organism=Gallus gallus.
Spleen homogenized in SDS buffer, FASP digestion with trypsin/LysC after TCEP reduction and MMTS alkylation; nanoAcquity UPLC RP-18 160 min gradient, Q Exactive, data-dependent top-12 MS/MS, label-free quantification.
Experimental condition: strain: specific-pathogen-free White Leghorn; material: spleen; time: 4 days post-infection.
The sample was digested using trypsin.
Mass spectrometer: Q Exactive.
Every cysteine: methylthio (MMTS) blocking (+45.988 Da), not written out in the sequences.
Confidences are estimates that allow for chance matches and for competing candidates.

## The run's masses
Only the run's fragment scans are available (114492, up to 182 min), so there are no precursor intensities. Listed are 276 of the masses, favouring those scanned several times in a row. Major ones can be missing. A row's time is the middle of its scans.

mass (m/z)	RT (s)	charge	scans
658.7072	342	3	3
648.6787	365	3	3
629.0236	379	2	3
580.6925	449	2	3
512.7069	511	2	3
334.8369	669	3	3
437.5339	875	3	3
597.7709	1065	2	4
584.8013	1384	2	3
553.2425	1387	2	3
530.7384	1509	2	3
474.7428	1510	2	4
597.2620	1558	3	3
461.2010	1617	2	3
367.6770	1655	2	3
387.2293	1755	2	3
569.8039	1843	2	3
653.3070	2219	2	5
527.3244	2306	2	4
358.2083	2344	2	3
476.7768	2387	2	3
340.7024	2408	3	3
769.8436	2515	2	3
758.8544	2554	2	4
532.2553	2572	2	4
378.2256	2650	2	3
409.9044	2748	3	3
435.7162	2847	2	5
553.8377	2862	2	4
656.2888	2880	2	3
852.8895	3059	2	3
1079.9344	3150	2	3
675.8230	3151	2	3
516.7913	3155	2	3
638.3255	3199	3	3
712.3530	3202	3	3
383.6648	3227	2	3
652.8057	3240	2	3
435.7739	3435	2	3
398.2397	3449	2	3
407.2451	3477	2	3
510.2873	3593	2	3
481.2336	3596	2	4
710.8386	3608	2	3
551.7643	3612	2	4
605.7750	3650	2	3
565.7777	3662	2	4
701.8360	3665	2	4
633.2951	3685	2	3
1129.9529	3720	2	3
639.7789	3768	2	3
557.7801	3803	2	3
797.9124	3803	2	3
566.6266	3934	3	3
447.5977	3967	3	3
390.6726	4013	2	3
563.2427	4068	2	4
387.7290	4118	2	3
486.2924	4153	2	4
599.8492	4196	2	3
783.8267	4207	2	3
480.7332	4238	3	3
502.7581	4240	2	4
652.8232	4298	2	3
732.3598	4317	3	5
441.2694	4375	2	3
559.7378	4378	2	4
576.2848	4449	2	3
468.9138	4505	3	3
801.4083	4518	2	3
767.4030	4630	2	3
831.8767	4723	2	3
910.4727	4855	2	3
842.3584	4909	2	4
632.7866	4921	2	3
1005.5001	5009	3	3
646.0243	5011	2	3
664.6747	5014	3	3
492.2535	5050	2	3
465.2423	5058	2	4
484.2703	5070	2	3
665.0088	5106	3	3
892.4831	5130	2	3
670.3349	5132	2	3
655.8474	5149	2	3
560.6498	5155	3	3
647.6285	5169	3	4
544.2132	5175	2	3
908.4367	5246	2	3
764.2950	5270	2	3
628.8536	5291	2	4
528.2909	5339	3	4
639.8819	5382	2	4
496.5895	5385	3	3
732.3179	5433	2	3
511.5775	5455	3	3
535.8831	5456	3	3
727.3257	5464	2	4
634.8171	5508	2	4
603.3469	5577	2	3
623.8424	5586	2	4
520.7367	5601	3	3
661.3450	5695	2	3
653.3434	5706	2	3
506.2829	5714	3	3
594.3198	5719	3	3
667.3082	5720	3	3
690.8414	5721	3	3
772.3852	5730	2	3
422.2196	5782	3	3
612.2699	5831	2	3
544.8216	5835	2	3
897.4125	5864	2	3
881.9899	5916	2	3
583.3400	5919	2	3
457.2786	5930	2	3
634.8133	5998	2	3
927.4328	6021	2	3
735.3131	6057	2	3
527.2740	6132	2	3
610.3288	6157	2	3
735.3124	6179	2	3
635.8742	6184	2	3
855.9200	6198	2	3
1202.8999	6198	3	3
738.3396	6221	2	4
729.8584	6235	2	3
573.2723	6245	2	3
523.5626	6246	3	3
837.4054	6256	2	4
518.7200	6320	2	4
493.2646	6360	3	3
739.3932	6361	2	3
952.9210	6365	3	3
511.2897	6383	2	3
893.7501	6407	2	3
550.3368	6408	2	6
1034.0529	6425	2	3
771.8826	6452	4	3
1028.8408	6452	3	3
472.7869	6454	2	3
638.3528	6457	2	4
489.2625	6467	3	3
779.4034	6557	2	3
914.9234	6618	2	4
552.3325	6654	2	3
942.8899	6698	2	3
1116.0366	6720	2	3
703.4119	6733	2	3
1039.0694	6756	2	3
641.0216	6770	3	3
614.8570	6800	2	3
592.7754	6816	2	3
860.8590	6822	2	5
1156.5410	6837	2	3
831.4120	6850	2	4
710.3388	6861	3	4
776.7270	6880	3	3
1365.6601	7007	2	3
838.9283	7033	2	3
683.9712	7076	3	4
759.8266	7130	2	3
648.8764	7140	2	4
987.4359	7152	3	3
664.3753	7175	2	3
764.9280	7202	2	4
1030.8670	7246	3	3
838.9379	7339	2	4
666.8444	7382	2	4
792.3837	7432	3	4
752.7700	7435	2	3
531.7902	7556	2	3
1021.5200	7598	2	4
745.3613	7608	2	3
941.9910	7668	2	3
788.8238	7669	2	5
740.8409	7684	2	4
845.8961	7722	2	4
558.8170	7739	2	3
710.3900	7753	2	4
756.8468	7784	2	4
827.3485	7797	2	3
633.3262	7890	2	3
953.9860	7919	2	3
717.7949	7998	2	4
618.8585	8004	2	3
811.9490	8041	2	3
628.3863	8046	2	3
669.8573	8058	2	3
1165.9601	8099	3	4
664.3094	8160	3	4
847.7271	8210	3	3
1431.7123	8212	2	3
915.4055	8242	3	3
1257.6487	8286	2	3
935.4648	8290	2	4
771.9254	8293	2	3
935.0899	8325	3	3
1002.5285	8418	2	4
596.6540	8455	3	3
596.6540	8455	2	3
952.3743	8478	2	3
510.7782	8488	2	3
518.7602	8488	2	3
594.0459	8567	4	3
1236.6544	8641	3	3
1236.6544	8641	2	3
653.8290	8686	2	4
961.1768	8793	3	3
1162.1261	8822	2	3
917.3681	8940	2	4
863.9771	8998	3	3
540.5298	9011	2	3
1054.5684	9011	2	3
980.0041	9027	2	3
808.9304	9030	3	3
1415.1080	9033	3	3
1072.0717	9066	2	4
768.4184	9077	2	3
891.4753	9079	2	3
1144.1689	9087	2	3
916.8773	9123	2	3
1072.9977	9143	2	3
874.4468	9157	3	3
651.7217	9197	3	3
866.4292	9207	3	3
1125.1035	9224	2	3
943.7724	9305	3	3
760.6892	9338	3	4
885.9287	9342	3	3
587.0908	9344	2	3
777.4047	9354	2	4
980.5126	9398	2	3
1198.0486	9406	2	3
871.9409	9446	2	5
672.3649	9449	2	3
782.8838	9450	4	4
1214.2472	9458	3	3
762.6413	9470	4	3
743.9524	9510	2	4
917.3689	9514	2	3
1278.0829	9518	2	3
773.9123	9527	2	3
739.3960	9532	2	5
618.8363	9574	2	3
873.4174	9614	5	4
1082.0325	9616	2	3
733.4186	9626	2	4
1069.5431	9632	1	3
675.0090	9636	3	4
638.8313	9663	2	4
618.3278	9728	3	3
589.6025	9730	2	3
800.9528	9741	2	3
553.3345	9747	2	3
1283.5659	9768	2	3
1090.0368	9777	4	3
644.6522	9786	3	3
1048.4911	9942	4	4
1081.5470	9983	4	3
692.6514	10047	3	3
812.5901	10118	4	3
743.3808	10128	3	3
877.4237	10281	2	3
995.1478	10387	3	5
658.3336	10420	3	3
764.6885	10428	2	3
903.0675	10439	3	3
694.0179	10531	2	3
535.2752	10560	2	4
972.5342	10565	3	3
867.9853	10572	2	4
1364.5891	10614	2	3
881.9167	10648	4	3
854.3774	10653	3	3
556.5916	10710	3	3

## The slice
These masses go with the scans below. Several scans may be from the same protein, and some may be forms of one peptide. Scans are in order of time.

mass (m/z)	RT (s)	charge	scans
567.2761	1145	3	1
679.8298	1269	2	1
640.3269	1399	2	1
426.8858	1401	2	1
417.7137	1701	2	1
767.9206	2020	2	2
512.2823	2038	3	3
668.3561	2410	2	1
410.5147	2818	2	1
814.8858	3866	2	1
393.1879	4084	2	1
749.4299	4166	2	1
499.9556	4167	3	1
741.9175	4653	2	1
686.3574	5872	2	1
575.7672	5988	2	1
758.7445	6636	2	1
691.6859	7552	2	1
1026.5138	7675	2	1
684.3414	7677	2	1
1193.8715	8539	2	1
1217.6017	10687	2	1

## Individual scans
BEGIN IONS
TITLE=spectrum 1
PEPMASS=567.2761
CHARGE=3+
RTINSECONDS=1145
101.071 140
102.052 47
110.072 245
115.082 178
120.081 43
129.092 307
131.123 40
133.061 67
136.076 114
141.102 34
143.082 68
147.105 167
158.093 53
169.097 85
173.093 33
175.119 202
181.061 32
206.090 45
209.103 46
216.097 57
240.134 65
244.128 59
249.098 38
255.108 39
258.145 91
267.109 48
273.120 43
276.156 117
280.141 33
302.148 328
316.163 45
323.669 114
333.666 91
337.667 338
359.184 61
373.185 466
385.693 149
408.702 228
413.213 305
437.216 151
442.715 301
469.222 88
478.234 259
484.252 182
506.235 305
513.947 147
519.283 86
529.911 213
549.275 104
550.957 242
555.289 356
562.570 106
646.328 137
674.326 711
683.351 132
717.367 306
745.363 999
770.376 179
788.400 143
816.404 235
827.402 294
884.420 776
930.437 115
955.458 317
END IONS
Proposed peptide: YRGEPAAAGGSQAAHEK
Match confidence: very strong
From: DnaJ homolog subfamily C member 25 (DNAJC25, F1NCU8)
Ions assigned: 101.071 immonium Q, 110.072 immonium H, 136.076 immonium Y, 141.102 int. PA-CO, 143.082 int. AA, 169.097 int. PA, 209.103 int. AH, 216.097 int. SQ, 240.134 int. PAA, 249.098 int. HE-H2O, 255.108 int. GSQ-H2O, 258.145 y2-H2O, 267.109 int. HE, 273.120 int. GSQ, 276.156 y2, 280.141 int. AAH, 302.148 b5^2, 333.666 y6-NH3^2, 337.667 b6^2, 359.184 b3-H2O, 373.185 b7^2, 385.693 y7^2, 408.702 b8^2, 413.213 y3, 437.216 b9^2, 442.715 y9^2, 478.234 y10^2, 484.252 y4, 506.235 b4, 549.275 y12^2, 555.289 y5, 646.328 a6, 674.326 b6, 683.351 y6, 717.367 a7, 745.363 b7, 770.376 y7, 788.400 a8, 816.404 b8, 827.402 y8, 884.420 y9, 930.437 b10, 955.458 y10

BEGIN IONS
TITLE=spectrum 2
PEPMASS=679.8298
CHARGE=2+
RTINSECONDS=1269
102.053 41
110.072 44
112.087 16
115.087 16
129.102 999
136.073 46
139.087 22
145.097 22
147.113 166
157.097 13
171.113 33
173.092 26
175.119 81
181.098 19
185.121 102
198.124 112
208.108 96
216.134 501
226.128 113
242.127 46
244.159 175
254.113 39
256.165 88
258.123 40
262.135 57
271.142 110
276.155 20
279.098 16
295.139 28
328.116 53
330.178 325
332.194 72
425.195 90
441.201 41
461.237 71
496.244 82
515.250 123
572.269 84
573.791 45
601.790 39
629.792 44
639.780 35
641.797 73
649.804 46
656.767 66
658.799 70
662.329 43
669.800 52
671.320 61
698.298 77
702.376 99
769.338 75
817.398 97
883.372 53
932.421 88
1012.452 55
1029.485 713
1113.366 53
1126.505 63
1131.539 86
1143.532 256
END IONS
Proposed peptide: SKNPDDLQEANK
Match confidence: very strong
From: Golgi associated, gamma adaptin ear containing, ARF binding protein 3 (GGA3, A0A8V1ANE4)
Ions assigned: 129.102 y1-H2O, 147.113 y1, 198.124 b2-H2O, 216.134 b2, 328.116 int. PDD, 330.178 b3, 332.194 y3, 441.201 b8-NH3^2, 461.237 y4, 515.250 y9^2, 572.269 y10^2, 671.320 precursor-NH3^2, 698.298 int. PDDLQE, 702.376 y6, 817.398 y7, 1012.452 y9-NH3, 1029.485 y9, 1126.505 y10-NH3, 1143.532 y10

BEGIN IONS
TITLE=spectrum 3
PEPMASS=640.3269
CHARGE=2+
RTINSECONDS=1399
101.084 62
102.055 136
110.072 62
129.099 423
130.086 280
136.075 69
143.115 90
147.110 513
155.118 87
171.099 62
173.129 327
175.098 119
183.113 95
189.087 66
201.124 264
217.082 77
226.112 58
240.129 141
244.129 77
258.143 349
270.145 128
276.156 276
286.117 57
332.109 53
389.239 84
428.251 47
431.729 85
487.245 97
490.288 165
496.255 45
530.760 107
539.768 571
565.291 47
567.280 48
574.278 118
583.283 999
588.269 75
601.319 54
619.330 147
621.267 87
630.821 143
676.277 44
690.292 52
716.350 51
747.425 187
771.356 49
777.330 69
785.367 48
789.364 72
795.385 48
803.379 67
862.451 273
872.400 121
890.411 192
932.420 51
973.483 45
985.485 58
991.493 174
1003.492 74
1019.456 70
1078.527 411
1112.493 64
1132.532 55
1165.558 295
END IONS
Proposed peptide: LSSEDKETIEK as its M+1 isotope
Match confidence: very strong
From: Endoplasmic reticulum chaperone BiP (HSPA5, Q90593)
Ions assigned: 102.055 immonium E, 130.086 y1-NH3, 173.129 a2, 183.113 b2-H2O, 189.087 int. SE-CO, 201.124 b2, 217.082 int. SE, 244.129 int. DK, 258.143 y2-H2O, 270.145 b3-H2O, 276.156 y2, 332.109 int. SED, 389.239 y3, 431.729 y7^2, 487.245 y8-H2O^2, 490.288 y4, 496.255 y8^2, 530.760 y9-H2O^2, 539.768 y9^2, 574.278 y10-H2O^2, 583.283 y10^2, 601.319 y5-H2O, 619.330 y5, 630.821 precursor-H2O^2, 747.425 y6, 771.356 b7-H2O, 789.364 b7, 862.451 y7, 872.400 b8-H2O, 890.411 b8, 973.483 y8-H2O, 985.485 b9-H2O, 991.493 y8, 1003.492 b9, 1078.527 y9, 1132.532 b10, 1165.558 y10

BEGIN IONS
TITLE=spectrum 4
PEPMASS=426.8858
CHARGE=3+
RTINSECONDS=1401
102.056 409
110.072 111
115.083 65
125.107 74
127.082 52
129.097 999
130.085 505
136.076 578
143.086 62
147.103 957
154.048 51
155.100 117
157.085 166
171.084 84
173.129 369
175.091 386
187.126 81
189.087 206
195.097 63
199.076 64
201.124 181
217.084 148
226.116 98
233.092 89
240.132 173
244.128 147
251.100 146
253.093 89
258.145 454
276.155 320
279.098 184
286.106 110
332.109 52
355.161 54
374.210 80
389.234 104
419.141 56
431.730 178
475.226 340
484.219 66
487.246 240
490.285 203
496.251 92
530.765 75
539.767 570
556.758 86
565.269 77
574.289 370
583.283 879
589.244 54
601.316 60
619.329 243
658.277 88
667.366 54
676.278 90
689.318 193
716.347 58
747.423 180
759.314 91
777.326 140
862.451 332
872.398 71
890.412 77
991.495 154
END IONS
Proposed peptide: LSSEDKETIEK
Match confidence: very strong
From: Endoplasmic reticulum chaperone BiP (HSPA5, Q90593)
Ions assigned: 102.056 immonium E, 130.085 y1-NH3, 173.129 a2, 189.087 int. SE-CO, 201.124 b2, 217.084 int. SE, 244.128 int. DK, 258.145 y2-H2O, 276.155 y2, 332.109 int. SED, 419.141 int. SSED, 431.730 y7^2, 487.246 y8-H2O^2, 490.285 y4, 496.251 y8^2, 530.765 y9-H2O^2, 539.767 y9^2, 583.283 y10^2, 601.316 y5-H2O, 619.329 y5, 747.423 y6, 862.451 y7, 872.398 b8-H2O, 890.412 b8, 991.495 y8

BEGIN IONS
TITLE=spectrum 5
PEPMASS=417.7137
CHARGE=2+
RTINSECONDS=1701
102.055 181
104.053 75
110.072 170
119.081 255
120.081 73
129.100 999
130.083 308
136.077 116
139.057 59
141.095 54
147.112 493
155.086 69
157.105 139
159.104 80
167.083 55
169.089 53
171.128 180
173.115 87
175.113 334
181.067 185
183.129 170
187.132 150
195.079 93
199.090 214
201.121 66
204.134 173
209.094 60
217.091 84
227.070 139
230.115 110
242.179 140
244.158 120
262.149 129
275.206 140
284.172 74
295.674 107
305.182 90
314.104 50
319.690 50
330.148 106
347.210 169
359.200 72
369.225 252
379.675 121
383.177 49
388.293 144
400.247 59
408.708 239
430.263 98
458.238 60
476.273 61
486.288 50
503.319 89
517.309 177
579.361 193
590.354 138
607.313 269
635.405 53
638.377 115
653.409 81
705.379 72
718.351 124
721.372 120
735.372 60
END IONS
Proposed peptide: EDSDLKK
Match confidence: very strong
From: Endoplasmic reticulum chaperone BiP (HSPA5, Q90593)
Ions assigned: 102.055 a1, 147.112 y1, 227.070 b2-H2O, 275.206 y2, 295.674 y5^2, 314.104 b3-H2O, 388.293 y3, 408.708 precursor-H2O^2, 486.288 y4-NH3, 503.319 y4, 590.354 y5, 705.379 y6

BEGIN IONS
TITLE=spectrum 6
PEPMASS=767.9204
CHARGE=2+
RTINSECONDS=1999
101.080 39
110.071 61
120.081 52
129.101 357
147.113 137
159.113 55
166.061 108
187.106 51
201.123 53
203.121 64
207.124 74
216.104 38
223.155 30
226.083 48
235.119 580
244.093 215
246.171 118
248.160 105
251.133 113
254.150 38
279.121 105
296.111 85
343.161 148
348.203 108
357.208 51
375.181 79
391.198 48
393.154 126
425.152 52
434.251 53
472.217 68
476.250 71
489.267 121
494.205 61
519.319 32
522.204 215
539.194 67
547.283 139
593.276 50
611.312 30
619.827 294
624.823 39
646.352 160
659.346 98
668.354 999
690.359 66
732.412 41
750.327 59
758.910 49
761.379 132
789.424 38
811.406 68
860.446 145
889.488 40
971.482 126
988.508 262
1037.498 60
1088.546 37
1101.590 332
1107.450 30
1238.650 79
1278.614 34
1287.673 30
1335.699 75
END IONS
Proposed peptide: AKPHIQVDVGGGQTK
Match confidence: very strong
From: Endoplasmic reticulum chaperone BiP (HSPA5, Q90593)
Ions assigned: 110.071 immonium H, 129.101 y1-H2O, 147.113 y1, 207.124 int. PH-CO, 235.119 int. PH, 248.160 y2, 343.161 int. QVD, 348.203 int. PHI, 434.251 b4, 547.283 y6, 611.312 y12-NH3^2, 619.827 y12^2, 646.352 y7, 659.346 y13-H2O^2, 668.354 y13^2, 690.359 int. PHIQVD, 758.910 precursor-H2O^2, 761.379 y8, 860.446 y9, 889.488 b8, 971.482 y10-NH3, 988.508 y10, 1101.590 y11, 1238.650 y12, 1287.673 b13, 1335.699 y13

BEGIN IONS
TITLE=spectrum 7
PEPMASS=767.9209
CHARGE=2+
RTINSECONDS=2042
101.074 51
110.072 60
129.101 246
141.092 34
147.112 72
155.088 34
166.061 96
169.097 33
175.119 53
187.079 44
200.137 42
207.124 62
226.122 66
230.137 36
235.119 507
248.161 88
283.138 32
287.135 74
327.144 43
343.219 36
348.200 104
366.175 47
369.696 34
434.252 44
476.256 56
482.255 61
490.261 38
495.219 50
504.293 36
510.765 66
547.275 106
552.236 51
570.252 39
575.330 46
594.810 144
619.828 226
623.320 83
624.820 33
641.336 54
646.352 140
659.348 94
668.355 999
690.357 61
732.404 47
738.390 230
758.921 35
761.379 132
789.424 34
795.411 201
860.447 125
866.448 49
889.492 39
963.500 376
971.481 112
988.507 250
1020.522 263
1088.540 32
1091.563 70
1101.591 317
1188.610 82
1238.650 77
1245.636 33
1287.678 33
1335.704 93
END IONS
Same precursor as scan 6. Shared peaks include that scan's y8, y9, y10, y11, y12, y12^2, y13 and y13^2.
Proposed peptide: AKPHIQVDVGGGQTK
Match confidence: very strong
From: Endoplasmic reticulum chaperone BiP (HSPA5, Q90593)
Ions assigned: 110.072 immonium H, 129.101 y1-H2O, 147.112 y1, 200.137 b2, 207.124 int. PH-CO, 235.119 int. PH, 248.161 y2, 287.135 int. GQT, 348.200 int. PHI, 434.252 b4, 490.261 y5, 575.330 int. PHIQV, 619.828 y12^2, 646.352 y7, 659.348 y13-H2O^2, 668.355 y13^2, 690.357 int. PHIQVD, 732.404 y14^2, 758.921 precursor-H2O^2, 761.379 y8, 860.447 y9, 889.492 b8, 971.481 y10-NH3, 988.507 y10, 1101.591 y11, 1238.650 y12, 1287.678 b13, 1335.704 y13

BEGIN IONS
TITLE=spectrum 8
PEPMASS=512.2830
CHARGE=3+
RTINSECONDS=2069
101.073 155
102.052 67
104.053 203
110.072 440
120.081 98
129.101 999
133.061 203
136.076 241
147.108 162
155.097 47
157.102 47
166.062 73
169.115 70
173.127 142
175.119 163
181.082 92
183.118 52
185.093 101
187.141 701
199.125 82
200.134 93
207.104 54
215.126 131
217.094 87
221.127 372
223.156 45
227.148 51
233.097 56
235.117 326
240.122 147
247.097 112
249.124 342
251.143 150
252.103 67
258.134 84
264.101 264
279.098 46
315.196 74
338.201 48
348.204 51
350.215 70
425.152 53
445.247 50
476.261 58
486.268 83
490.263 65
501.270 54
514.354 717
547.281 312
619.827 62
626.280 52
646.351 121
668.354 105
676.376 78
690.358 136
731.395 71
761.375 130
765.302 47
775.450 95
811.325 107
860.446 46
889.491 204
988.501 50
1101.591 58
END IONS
Same neutral mass as scan 7, at another charge and at about the same time. Shared peaks include scan 7's y5, y7, y8, y9, y10, y11, y12^2 and y13^2.
Proposed peptide: AKPHIQVDVGGGQTK
Match confidence: very strong
From: Endoplasmic reticulum chaperone BiP (HSPA5, Q90593)
Ions assigned: 110.072 immonium H, 129.101 y1-H2O, 338.201 b6^2, 445.247 b8^2, 486.268 b9-NH3^2, 490.263 y5, 547.281 y6, 619.827 y12^2, 646.351 y7, 668.354 y13^2, 761.375 y8, 860.446 y9, 889.491 b8, 988.501 y10, 1101.591 y11

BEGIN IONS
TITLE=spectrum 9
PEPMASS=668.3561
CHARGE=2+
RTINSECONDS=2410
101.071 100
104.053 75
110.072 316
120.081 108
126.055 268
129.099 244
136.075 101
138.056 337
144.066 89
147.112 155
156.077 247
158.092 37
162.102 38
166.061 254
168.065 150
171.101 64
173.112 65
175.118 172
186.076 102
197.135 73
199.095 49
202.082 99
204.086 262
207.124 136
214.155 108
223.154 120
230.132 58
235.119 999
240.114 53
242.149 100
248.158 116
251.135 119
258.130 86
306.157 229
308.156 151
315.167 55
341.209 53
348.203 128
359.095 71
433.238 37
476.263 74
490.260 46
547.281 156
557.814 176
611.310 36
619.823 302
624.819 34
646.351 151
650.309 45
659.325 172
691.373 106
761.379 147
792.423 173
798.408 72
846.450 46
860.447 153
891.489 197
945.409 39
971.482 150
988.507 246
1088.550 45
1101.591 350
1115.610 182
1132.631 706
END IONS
Relative to scan 6, this peptide measures about 199.13 Da lighter. The peaks in common include scan 6's y2, y6, y7, y8, y9, y10, y11 and y12^2. Shifted by that mass: that scan's b4 to 235.119 (b2 here), b13 to 1088.550 (b11 here).
Proposed peptide: PHIQVDVGGGQTK
Match confidence: very strong
From: Endoplasmic reticulum chaperone BiP (HSPA5, Q90593)
Ions assigned: 101.071 immonium Q, 110.072 immonium H, 147.112 y1, 207.124 a2, 235.119 b2, 248.158 y2, 315.167 y7-NH3^2, 348.203 b3, 433.238 y4, 476.263 b4, 490.260 y5, 547.281 y6, 611.310 y12-NH3^2, 619.823 y12^2, 646.351 y7, 761.379 y8, 846.450 b8, 860.447 y9, 971.482 y10-NH3, 988.507 y10, 1088.550 b11, 1101.591 y11

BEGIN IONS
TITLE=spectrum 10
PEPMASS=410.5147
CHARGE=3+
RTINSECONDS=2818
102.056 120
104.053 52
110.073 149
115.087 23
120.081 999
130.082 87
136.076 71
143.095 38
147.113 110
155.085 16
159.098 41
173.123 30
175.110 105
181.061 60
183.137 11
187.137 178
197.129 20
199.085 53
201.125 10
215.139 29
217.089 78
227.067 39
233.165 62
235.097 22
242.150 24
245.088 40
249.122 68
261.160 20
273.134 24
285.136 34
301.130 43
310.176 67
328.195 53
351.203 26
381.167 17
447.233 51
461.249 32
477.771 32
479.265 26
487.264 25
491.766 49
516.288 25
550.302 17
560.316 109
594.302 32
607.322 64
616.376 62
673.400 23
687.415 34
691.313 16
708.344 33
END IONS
Proposed peptide: FEDENFHYK as its M+1 isotope
Match confidence: moderate
From: Peptidyl-prolyl cis-trans isomerase D (PPID, E1BXG9), if the peptide is right
Ions assigned: 102.056 immonium E, 110.073 immonium H, 120.081 immonium F, 136.076 immonium Y, 147.113 y1, 249.122 a2, 273.134 int. HY-CO, 285.136 int. FH, 301.130 int. HY, 310.176 y2, 447.233 y3, 594.302 y4, 691.313 y5-NH3, 708.344 y5

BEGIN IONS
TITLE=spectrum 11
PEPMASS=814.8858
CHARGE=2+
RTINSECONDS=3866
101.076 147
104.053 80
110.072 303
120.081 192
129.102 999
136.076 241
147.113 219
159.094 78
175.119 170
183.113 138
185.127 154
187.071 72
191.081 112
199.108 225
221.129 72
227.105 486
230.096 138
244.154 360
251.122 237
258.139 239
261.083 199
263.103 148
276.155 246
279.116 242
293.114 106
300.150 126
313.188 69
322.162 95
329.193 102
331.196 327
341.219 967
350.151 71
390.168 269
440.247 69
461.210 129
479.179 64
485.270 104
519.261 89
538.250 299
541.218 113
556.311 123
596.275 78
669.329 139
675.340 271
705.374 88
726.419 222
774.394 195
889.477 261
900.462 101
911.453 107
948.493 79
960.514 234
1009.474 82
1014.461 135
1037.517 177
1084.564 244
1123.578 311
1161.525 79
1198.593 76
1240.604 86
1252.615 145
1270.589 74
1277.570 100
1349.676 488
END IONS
Proposed peptide: FDESIHDVAFHPSK
Match confidence: very strong
From: Striatin (STRN, A0A8V0Y0R2)
Ions assigned: 110.072 immonium H, 120.081 immonium F, 129.102 y1-H2O, 147.113 y1, 263.103 b2, 313.188 y3-H2O, 331.196 y3, 479.179 b4, 519.261 y9^2, 669.329 y6-NH3, 675.340 y12-NH3^2, 900.462 y8, 1014.461 b9, 1037.517 y9, 1161.525 b10

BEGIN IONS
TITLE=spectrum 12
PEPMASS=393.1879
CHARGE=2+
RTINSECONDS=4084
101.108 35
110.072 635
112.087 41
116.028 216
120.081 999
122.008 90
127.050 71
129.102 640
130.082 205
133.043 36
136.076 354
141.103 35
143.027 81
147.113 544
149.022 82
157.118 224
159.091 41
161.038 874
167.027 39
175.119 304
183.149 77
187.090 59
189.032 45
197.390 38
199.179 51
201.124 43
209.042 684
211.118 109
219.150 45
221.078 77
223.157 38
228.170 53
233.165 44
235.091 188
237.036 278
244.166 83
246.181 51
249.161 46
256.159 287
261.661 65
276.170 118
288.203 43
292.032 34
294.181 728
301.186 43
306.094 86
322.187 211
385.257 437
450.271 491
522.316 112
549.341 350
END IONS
Proposed peptide: SCVGVFK
Match confidence: strong
From: Endoplasmic reticulum chaperone BiP (HSPA5, Q90593)
Ions assigned: 101.108 immonium K, 120.081 immonium F, 129.102 y1-H2O, 147.113 y1, 209.042 a2, 237.036 b2, 276.170 y2-H2O, 294.181 y2, 306.094 int. CVG, 450.271 y4, 549.341 y5

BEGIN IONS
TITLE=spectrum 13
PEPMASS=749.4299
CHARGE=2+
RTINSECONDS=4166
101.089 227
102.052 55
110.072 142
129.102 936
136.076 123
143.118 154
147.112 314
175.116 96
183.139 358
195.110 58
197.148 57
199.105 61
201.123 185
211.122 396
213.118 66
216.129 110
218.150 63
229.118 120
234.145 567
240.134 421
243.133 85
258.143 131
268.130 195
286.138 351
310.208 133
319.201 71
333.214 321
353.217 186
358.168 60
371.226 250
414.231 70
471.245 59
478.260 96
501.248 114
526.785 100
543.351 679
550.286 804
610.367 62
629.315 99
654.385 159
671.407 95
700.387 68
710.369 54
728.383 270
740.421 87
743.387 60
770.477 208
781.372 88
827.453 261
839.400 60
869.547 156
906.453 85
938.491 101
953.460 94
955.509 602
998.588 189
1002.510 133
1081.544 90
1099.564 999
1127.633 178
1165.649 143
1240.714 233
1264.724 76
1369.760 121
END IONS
Proposed peptide: KELEEVVQPIVSK
Match confidence: very strong
From: Endoplasmic reticulum chaperone BiP (HSPA5, Q90593)
Ions assigned: 129.102 y1-H2O, 147.112 y1, 201.123 int. EV-CO, 229.118 int. EV, 234.145 y2, 240.134 b2-H2O, 243.133 int. EL, 258.143 b2, 333.214 y3, 353.217 b3-H2O, 371.226 b3, 414.231 b7^2, 471.245 int. LEEV, 478.260 b8^2, 526.785 b9^2, 543.351 y5, 629.315 b5, 654.385 y6-NH3, 671.407 y6, 700.387 a6, 710.369 b6-H2O, 728.383 b6, 740.421 precursor-H2O^2, 770.477 y7, 827.453 b7, 869.547 y8, 938.491 b8-NH3, 955.509 b8, 998.588 y9, 1127.633 y10, 1165.649 b10, 1240.714 y11, 1264.724 b11, 1369.760 y12

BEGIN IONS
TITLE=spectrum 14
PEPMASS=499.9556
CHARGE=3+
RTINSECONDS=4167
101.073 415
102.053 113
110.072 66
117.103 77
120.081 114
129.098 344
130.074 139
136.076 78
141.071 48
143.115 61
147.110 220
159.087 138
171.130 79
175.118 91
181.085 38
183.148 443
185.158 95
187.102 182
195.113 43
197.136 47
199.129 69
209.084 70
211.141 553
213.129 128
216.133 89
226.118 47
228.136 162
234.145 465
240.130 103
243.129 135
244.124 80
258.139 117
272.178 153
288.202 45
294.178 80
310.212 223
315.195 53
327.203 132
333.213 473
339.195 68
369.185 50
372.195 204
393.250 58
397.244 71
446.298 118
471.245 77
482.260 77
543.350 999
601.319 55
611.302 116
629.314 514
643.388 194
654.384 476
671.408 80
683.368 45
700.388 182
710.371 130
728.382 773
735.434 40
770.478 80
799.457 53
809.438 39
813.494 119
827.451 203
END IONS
Same neutral mass as scan 13, at another charge and at about the same time. Shared peaks include that scan's b6, b7, y1, y2, y3, y5, y6 and y7.
Proposed peptide: KELEEVVQPIVSK
Match confidence: very strong
From: Endoplasmic reticulum chaperone BiP (HSPA5, Q90593)
Ions assigned: 147.110 y1, 216.133 y2-H2O, 226.118 int. QP, 228.136 int. VQ, 234.145 y2, 272.178 y5^2, 310.212 int. PIV, 327.203 y6-H2O^2, 333.213 y3, 397.244 int. PIVS, 446.298 y4, 471.245 int. LEEV, 482.260 b4-H2O, 543.350 y5, 601.319 a5, 611.302 b5-H2O, 629.314 b5, 654.384 y6-NH3, 671.408 y6, 700.388 a6, 710.371 b6-H2O, 728.382 b6, 770.478 y7, 799.457 a7, 809.438 b7-H2O, 827.451 b7

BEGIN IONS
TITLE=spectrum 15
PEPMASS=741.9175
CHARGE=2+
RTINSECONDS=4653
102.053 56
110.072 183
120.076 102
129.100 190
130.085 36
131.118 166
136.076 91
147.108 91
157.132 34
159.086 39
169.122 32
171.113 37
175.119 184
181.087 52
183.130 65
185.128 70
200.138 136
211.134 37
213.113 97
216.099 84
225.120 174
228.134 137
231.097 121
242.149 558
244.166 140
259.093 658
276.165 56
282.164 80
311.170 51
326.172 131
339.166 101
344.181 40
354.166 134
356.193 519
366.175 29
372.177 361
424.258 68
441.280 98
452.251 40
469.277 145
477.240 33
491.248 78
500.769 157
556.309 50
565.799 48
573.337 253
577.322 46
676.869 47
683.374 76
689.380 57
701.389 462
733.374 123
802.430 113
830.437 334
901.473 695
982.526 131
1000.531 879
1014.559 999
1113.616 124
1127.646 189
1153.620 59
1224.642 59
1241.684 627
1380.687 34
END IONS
Proposed peptide: IQNILAEQPTVTR
Match confidence: very strong
From: Serum paraoxonase/arylesterase 2 (PON2, Q90952)
Ions assigned: 175.119 y1, 185.128 int. LA, 200.138 int. NI-CO, 225.120 b2-NH3, 228.134 int. NI, 242.149 b2, 276.165 y2, 339.166 b3-NH3, 356.193 b3, 441.280 a4, 452.251 b4-NH3, 469.277 b4, 556.309 y5-NH3, 573.337 y5, 676.869 y12-NH3^2, 701.389 y6, 830.437 y7, 901.473 y8, 1014.559 y9, 1127.646 y10, 1241.684 y11
Likely interfering peptide: EEILPTTPISEQK (2+, m/z 742.89): 259.093 b2, 372.177 b3, 491.248 y4, 802.430 y7, 1000.531 y9, 1113.616 y10

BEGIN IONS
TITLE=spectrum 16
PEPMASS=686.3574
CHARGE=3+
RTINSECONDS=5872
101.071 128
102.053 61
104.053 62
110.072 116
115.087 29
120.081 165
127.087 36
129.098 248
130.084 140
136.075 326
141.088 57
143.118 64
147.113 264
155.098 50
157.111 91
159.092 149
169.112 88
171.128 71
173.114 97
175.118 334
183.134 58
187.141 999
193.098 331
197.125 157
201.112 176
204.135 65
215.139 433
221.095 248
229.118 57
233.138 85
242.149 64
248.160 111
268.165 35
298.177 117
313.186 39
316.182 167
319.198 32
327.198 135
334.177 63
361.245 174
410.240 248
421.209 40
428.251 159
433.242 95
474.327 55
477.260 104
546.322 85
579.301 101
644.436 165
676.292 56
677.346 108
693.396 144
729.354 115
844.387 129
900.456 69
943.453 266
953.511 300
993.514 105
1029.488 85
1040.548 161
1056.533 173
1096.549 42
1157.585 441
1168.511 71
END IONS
Proposed peptide: unassigned

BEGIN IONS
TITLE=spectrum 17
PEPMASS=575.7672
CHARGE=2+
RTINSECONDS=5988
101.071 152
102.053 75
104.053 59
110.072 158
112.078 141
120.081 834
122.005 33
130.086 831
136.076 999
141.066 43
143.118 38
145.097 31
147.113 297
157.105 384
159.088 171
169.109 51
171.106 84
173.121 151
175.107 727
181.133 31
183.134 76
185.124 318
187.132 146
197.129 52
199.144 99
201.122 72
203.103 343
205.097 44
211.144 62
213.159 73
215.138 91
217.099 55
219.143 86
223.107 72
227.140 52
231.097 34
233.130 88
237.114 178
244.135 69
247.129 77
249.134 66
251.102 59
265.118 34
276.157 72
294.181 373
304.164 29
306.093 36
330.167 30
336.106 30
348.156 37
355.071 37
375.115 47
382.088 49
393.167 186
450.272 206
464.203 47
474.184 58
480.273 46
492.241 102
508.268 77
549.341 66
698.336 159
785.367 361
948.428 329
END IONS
Compared with scan 12, the neutral mass is about 365.16 Da heavier. The peaks in common include scan 12's y1, y2, y4 and y5.
Proposed peptide: TTYSCVGVFK
Match confidence: very strong
From: Endoplasmic reticulum chaperone BiP (HSPA5, Q90593)
Ions assigned: 120.081 immonium F, 130.086 y1-NH3, 136.076 immonium Y, 147.113 y1, 175.107 a2, 203.103 b2, 223.107 int. YS-CO, 251.102 int. YS, 265.118 int. TY, 294.181 y2, 304.164 int. GVF, 306.093 int. CVG, 336.106 int. SCV, 348.156 b3-H2O, 450.272 y4, 549.341 y5, 698.336 y6, 785.367 y7, 948.428 y8

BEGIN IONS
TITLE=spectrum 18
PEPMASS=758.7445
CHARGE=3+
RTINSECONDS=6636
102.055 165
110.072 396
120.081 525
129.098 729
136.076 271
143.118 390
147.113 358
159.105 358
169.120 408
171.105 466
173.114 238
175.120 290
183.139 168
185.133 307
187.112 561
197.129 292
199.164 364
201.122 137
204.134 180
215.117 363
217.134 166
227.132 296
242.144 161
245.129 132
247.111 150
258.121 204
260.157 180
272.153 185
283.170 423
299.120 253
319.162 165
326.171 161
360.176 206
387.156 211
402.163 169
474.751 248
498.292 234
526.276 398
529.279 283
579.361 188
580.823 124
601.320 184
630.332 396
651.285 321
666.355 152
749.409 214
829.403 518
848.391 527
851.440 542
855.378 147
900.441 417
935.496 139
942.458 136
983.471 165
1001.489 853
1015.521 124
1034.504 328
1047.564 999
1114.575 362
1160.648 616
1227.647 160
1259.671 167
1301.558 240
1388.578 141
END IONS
Proposed peptide: GLAFHPVEPVLITASEDHTLK
Match confidence: strong
From: Striatin (STRN, A0A8V0Y0R2)
Ions assigned: 102.055 immonium E, 110.072 immonium H, 120.081 immonium F, 143.118 a2, 147.113 y1, 326.171 int. PVE, 474.751 b9^2, 526.276 b5, 580.823 b11^2, 829.403 y7, 851.440 b8, 900.441 y8, 983.471 y9-H2O, 1001.489 y9, 1047.564 b10, 1114.575 y10, 1160.648 b11, 1227.647 y11

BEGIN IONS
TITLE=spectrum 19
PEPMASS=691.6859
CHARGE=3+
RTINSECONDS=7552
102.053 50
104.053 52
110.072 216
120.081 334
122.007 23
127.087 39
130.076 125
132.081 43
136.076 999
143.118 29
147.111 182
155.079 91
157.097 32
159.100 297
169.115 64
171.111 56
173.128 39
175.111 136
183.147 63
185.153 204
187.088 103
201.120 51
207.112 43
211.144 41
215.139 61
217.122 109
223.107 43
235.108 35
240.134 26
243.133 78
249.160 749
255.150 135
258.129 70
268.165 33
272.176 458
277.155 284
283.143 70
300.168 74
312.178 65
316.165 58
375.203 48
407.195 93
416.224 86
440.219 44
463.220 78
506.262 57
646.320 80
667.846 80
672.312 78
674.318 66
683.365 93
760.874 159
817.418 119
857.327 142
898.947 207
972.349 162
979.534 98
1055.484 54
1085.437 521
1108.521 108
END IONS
Proposed peptide: YIYIADILDHNVHVMEK
Match confidence: very strong
From: Serum paraoxonase/arylesterase 2 (PON2, Q90952)
Ions assigned: 102.053 immonium E, 104.053 immonium M, 110.072 immonium H, 136.076 immonium Y, 147.111 y1, 249.160 a2, 277.155 b2, 407.195 y3, 440.219 b3, 463.220 int. YIAD, 506.262 y4, 667.846 y11^2, 760.874 y13^2, 817.418 y14^2, 898.947 y15^2, 1108.521 y9

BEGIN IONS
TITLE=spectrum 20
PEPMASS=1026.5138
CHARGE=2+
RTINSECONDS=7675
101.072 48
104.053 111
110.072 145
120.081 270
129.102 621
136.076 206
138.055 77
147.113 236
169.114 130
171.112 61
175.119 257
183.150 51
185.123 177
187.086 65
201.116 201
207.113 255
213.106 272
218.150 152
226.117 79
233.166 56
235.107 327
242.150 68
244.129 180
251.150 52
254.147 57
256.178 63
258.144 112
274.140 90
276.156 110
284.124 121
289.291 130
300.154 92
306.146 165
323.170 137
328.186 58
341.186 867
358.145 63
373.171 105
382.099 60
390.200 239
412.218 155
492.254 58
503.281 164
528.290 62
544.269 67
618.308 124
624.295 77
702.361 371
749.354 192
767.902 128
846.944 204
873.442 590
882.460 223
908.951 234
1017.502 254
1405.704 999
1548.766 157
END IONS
Proposed peptide: SFAPDKPGEIFLMDLNEK as its M+1 isotope
Match confidence: very strong
From: Serum paraoxonase/arylesterase 2 (PON2, Q90952)
Ions assigned: 104.053 immonium M, 120.081 immonium F, 129.102 y1-H2O, 147.113 y1, 207.113 a2, 235.107 b2, 244.129 int. DK, 258.144 y2-H2O, 276.156 y2, 284.124 int. APD, 300.154 int. GEI, 306.146 b3, 373.171 y3-NH3, 390.200 y3, 412.218 int. APDK, 503.281 y4, 618.308 y5, 749.354 y6, 873.442 y15^2, 908.951 y16^2, 1017.502 precursor-NH3^2, 1405.704 y12, 1548.766 b14

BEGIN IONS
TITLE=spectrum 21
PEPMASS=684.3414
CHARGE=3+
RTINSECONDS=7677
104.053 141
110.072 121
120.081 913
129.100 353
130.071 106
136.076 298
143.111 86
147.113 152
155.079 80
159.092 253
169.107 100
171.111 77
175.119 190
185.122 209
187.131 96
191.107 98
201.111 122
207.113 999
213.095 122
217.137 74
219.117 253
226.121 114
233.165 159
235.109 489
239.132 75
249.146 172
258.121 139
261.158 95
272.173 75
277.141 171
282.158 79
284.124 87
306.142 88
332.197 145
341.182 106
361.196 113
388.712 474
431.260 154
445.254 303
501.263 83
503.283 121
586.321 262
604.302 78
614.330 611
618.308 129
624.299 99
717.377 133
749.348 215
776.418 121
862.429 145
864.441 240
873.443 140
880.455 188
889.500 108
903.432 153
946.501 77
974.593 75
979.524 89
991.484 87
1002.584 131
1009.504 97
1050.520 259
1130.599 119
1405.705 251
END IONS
Proposed peptide: SFAPDKPGEIFLMDLNEK
Match confidence: very strong
From: Serum paraoxonase/arylesterase 2 (PON2, Q90952)
Ions assigned: 104.053 immonium M, 120.081 immonium F, 147.113 y1, 207.113 a2, 235.109 b2, 284.124 int. APD, 306.142 b3, 341.182 int. PDK, 503.283 y4, 618.308 y5, 624.299 int. PDKPGE, 749.348 y6, 862.429 y7, 864.441 y15-H2O^2, 873.443 y15^2, 991.484 y8-H2O, 1009.504 y8, 1405.705 y12

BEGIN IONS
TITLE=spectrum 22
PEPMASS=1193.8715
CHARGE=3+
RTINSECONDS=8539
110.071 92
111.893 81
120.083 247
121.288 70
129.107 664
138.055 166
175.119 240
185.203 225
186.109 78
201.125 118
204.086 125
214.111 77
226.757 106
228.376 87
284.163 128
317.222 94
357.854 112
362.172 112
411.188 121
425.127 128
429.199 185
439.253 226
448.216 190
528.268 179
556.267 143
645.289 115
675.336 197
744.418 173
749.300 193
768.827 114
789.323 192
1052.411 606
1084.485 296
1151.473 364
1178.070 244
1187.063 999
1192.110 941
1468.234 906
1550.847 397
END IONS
Proposed peptide: VLSDSSEDRDTEEALKEFDFLVTSDEGDGESR as its M+2 isotope
Match confidence: weak
From: Striatin (STRN, A0A8V0Y0R2), if the peptide is right
Ions assigned: 120.083 immonium F, 175.119 y1, 448.216 y4, 749.300 y7, 1052.411 y10, 1151.473 y11, 1187.063 y21^2

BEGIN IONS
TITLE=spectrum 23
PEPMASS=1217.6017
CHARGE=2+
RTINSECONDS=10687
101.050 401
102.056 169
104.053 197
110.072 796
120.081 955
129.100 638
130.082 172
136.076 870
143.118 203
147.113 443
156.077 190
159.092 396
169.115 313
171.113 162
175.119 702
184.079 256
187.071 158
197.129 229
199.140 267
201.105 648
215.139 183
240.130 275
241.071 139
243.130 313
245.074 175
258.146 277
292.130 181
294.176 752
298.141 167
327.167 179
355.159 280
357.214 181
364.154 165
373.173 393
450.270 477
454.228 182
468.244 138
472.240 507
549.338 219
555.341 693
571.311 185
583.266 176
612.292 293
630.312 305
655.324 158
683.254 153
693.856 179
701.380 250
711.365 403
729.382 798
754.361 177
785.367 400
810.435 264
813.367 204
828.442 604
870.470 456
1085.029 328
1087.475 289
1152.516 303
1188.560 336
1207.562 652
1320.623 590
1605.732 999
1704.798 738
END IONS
Proposed peptide: KEDVGTVVGIDLGTTYSCVGVFK as its M+1 isotope
Match confidence: very strong
From: Endoplasmic reticulum chaperone BiP (HSPA5, Q90593)
Ions assigned: 102.056 immonium E, 120.081 immonium F, 136.076 immonium Y, 143.118 int. GI-CO, 147.113 y1, 171.113 int. GI, 240.130 b2-H2O, 245.074 int. ED, 258.146 b2, 294.176 y2, 355.159 b3-H2O, 357.214 int. VGTV, 373.173 b3, 450.270 y4, 454.228 b4-H2O, 472.240 b4, 549.338 y5, 612.292 b6-H2O, 630.312 b6, 701.380 a7, 711.365 b7-H2O, 729.382 b7, 785.367 y7, 810.435 b8-H2O, 828.442 b8, 1207.562 y11, 1320.623 y12

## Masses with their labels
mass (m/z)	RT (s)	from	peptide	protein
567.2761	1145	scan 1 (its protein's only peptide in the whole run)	YRGEPAAAGGSQAAHEK	DNAJC25 (rests on one peptide)
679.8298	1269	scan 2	SKNPDDLQEANK	GGA3
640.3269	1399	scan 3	LSSEDKETIEK as its M+1 isotope	HSPA5
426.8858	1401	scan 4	LSSEDKETIEK	HSPA5
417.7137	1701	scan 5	EDSDLKK	HSPA5
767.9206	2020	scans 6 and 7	AKPHIQVDVGGGQTK	HSPA5
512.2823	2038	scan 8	AKPHIQVDVGGGQTK	HSPA5
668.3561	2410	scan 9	PHIQVDVGGGQTK	HSPA5
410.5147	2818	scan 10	FEDENFHYK as its M+1 isotope (uncertain)	PPID, if the peptide is right
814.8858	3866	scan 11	FDESIHDVAFHPSK	STRN
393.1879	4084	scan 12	SCVGVFK	HSPA5
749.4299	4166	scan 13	KELEEVVQPIVSK	HSPA5
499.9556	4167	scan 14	KELEEVVQPIVSK	HSPA5
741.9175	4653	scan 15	IQNILAEQPTVTR	PON2
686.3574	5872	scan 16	unassigned	-
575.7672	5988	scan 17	TTYSCVGVFK	HSPA5
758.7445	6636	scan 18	GLAFHPVEPVLITASEDHTLK	STRN
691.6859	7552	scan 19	YIYIADILDHNVHVMEK	PON2
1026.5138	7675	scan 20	SFAPDKPGEIFLMDLNEK as its M+1 isotope	PON2
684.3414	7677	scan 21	SFAPDKPGEIFLMDLNEK	PON2
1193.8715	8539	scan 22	VLSDSSEDRDTEEALKEFDFLVTSDEGDGESR as its M+2 isotope (uncertain)	STRN, if the peptide is right
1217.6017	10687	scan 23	KEDVGTVVGIDLGTTYSCVGVFK as its M+1 isotope	HSPA5

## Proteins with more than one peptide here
- Scans 3, 4, 5, 6, 7, 8, 9, 12, 13, 14, 17 and 23: 8 peptides of Endoplasmic reticulum chaperone BiP (HSPA5, Q90593). These scans cover residues 22-44, 122-136, 345-351, 584-594 and 619-631 of its 652 residues.
- Scans 11 and 18: 2 peptides of Striatin (STRN, A0A8V0Y0R2). These scans cover residues 488-508 and 771-784 of its 800 residues. Scan 22 may belong here too.
- Scans 15, 19, 20 and 21: 3 peptides of Serum paraoxonase/arylesterase 2 (PON2, Q90952). These scans cover residues 76-93, 233-249 and 306-318 of its 354 residues.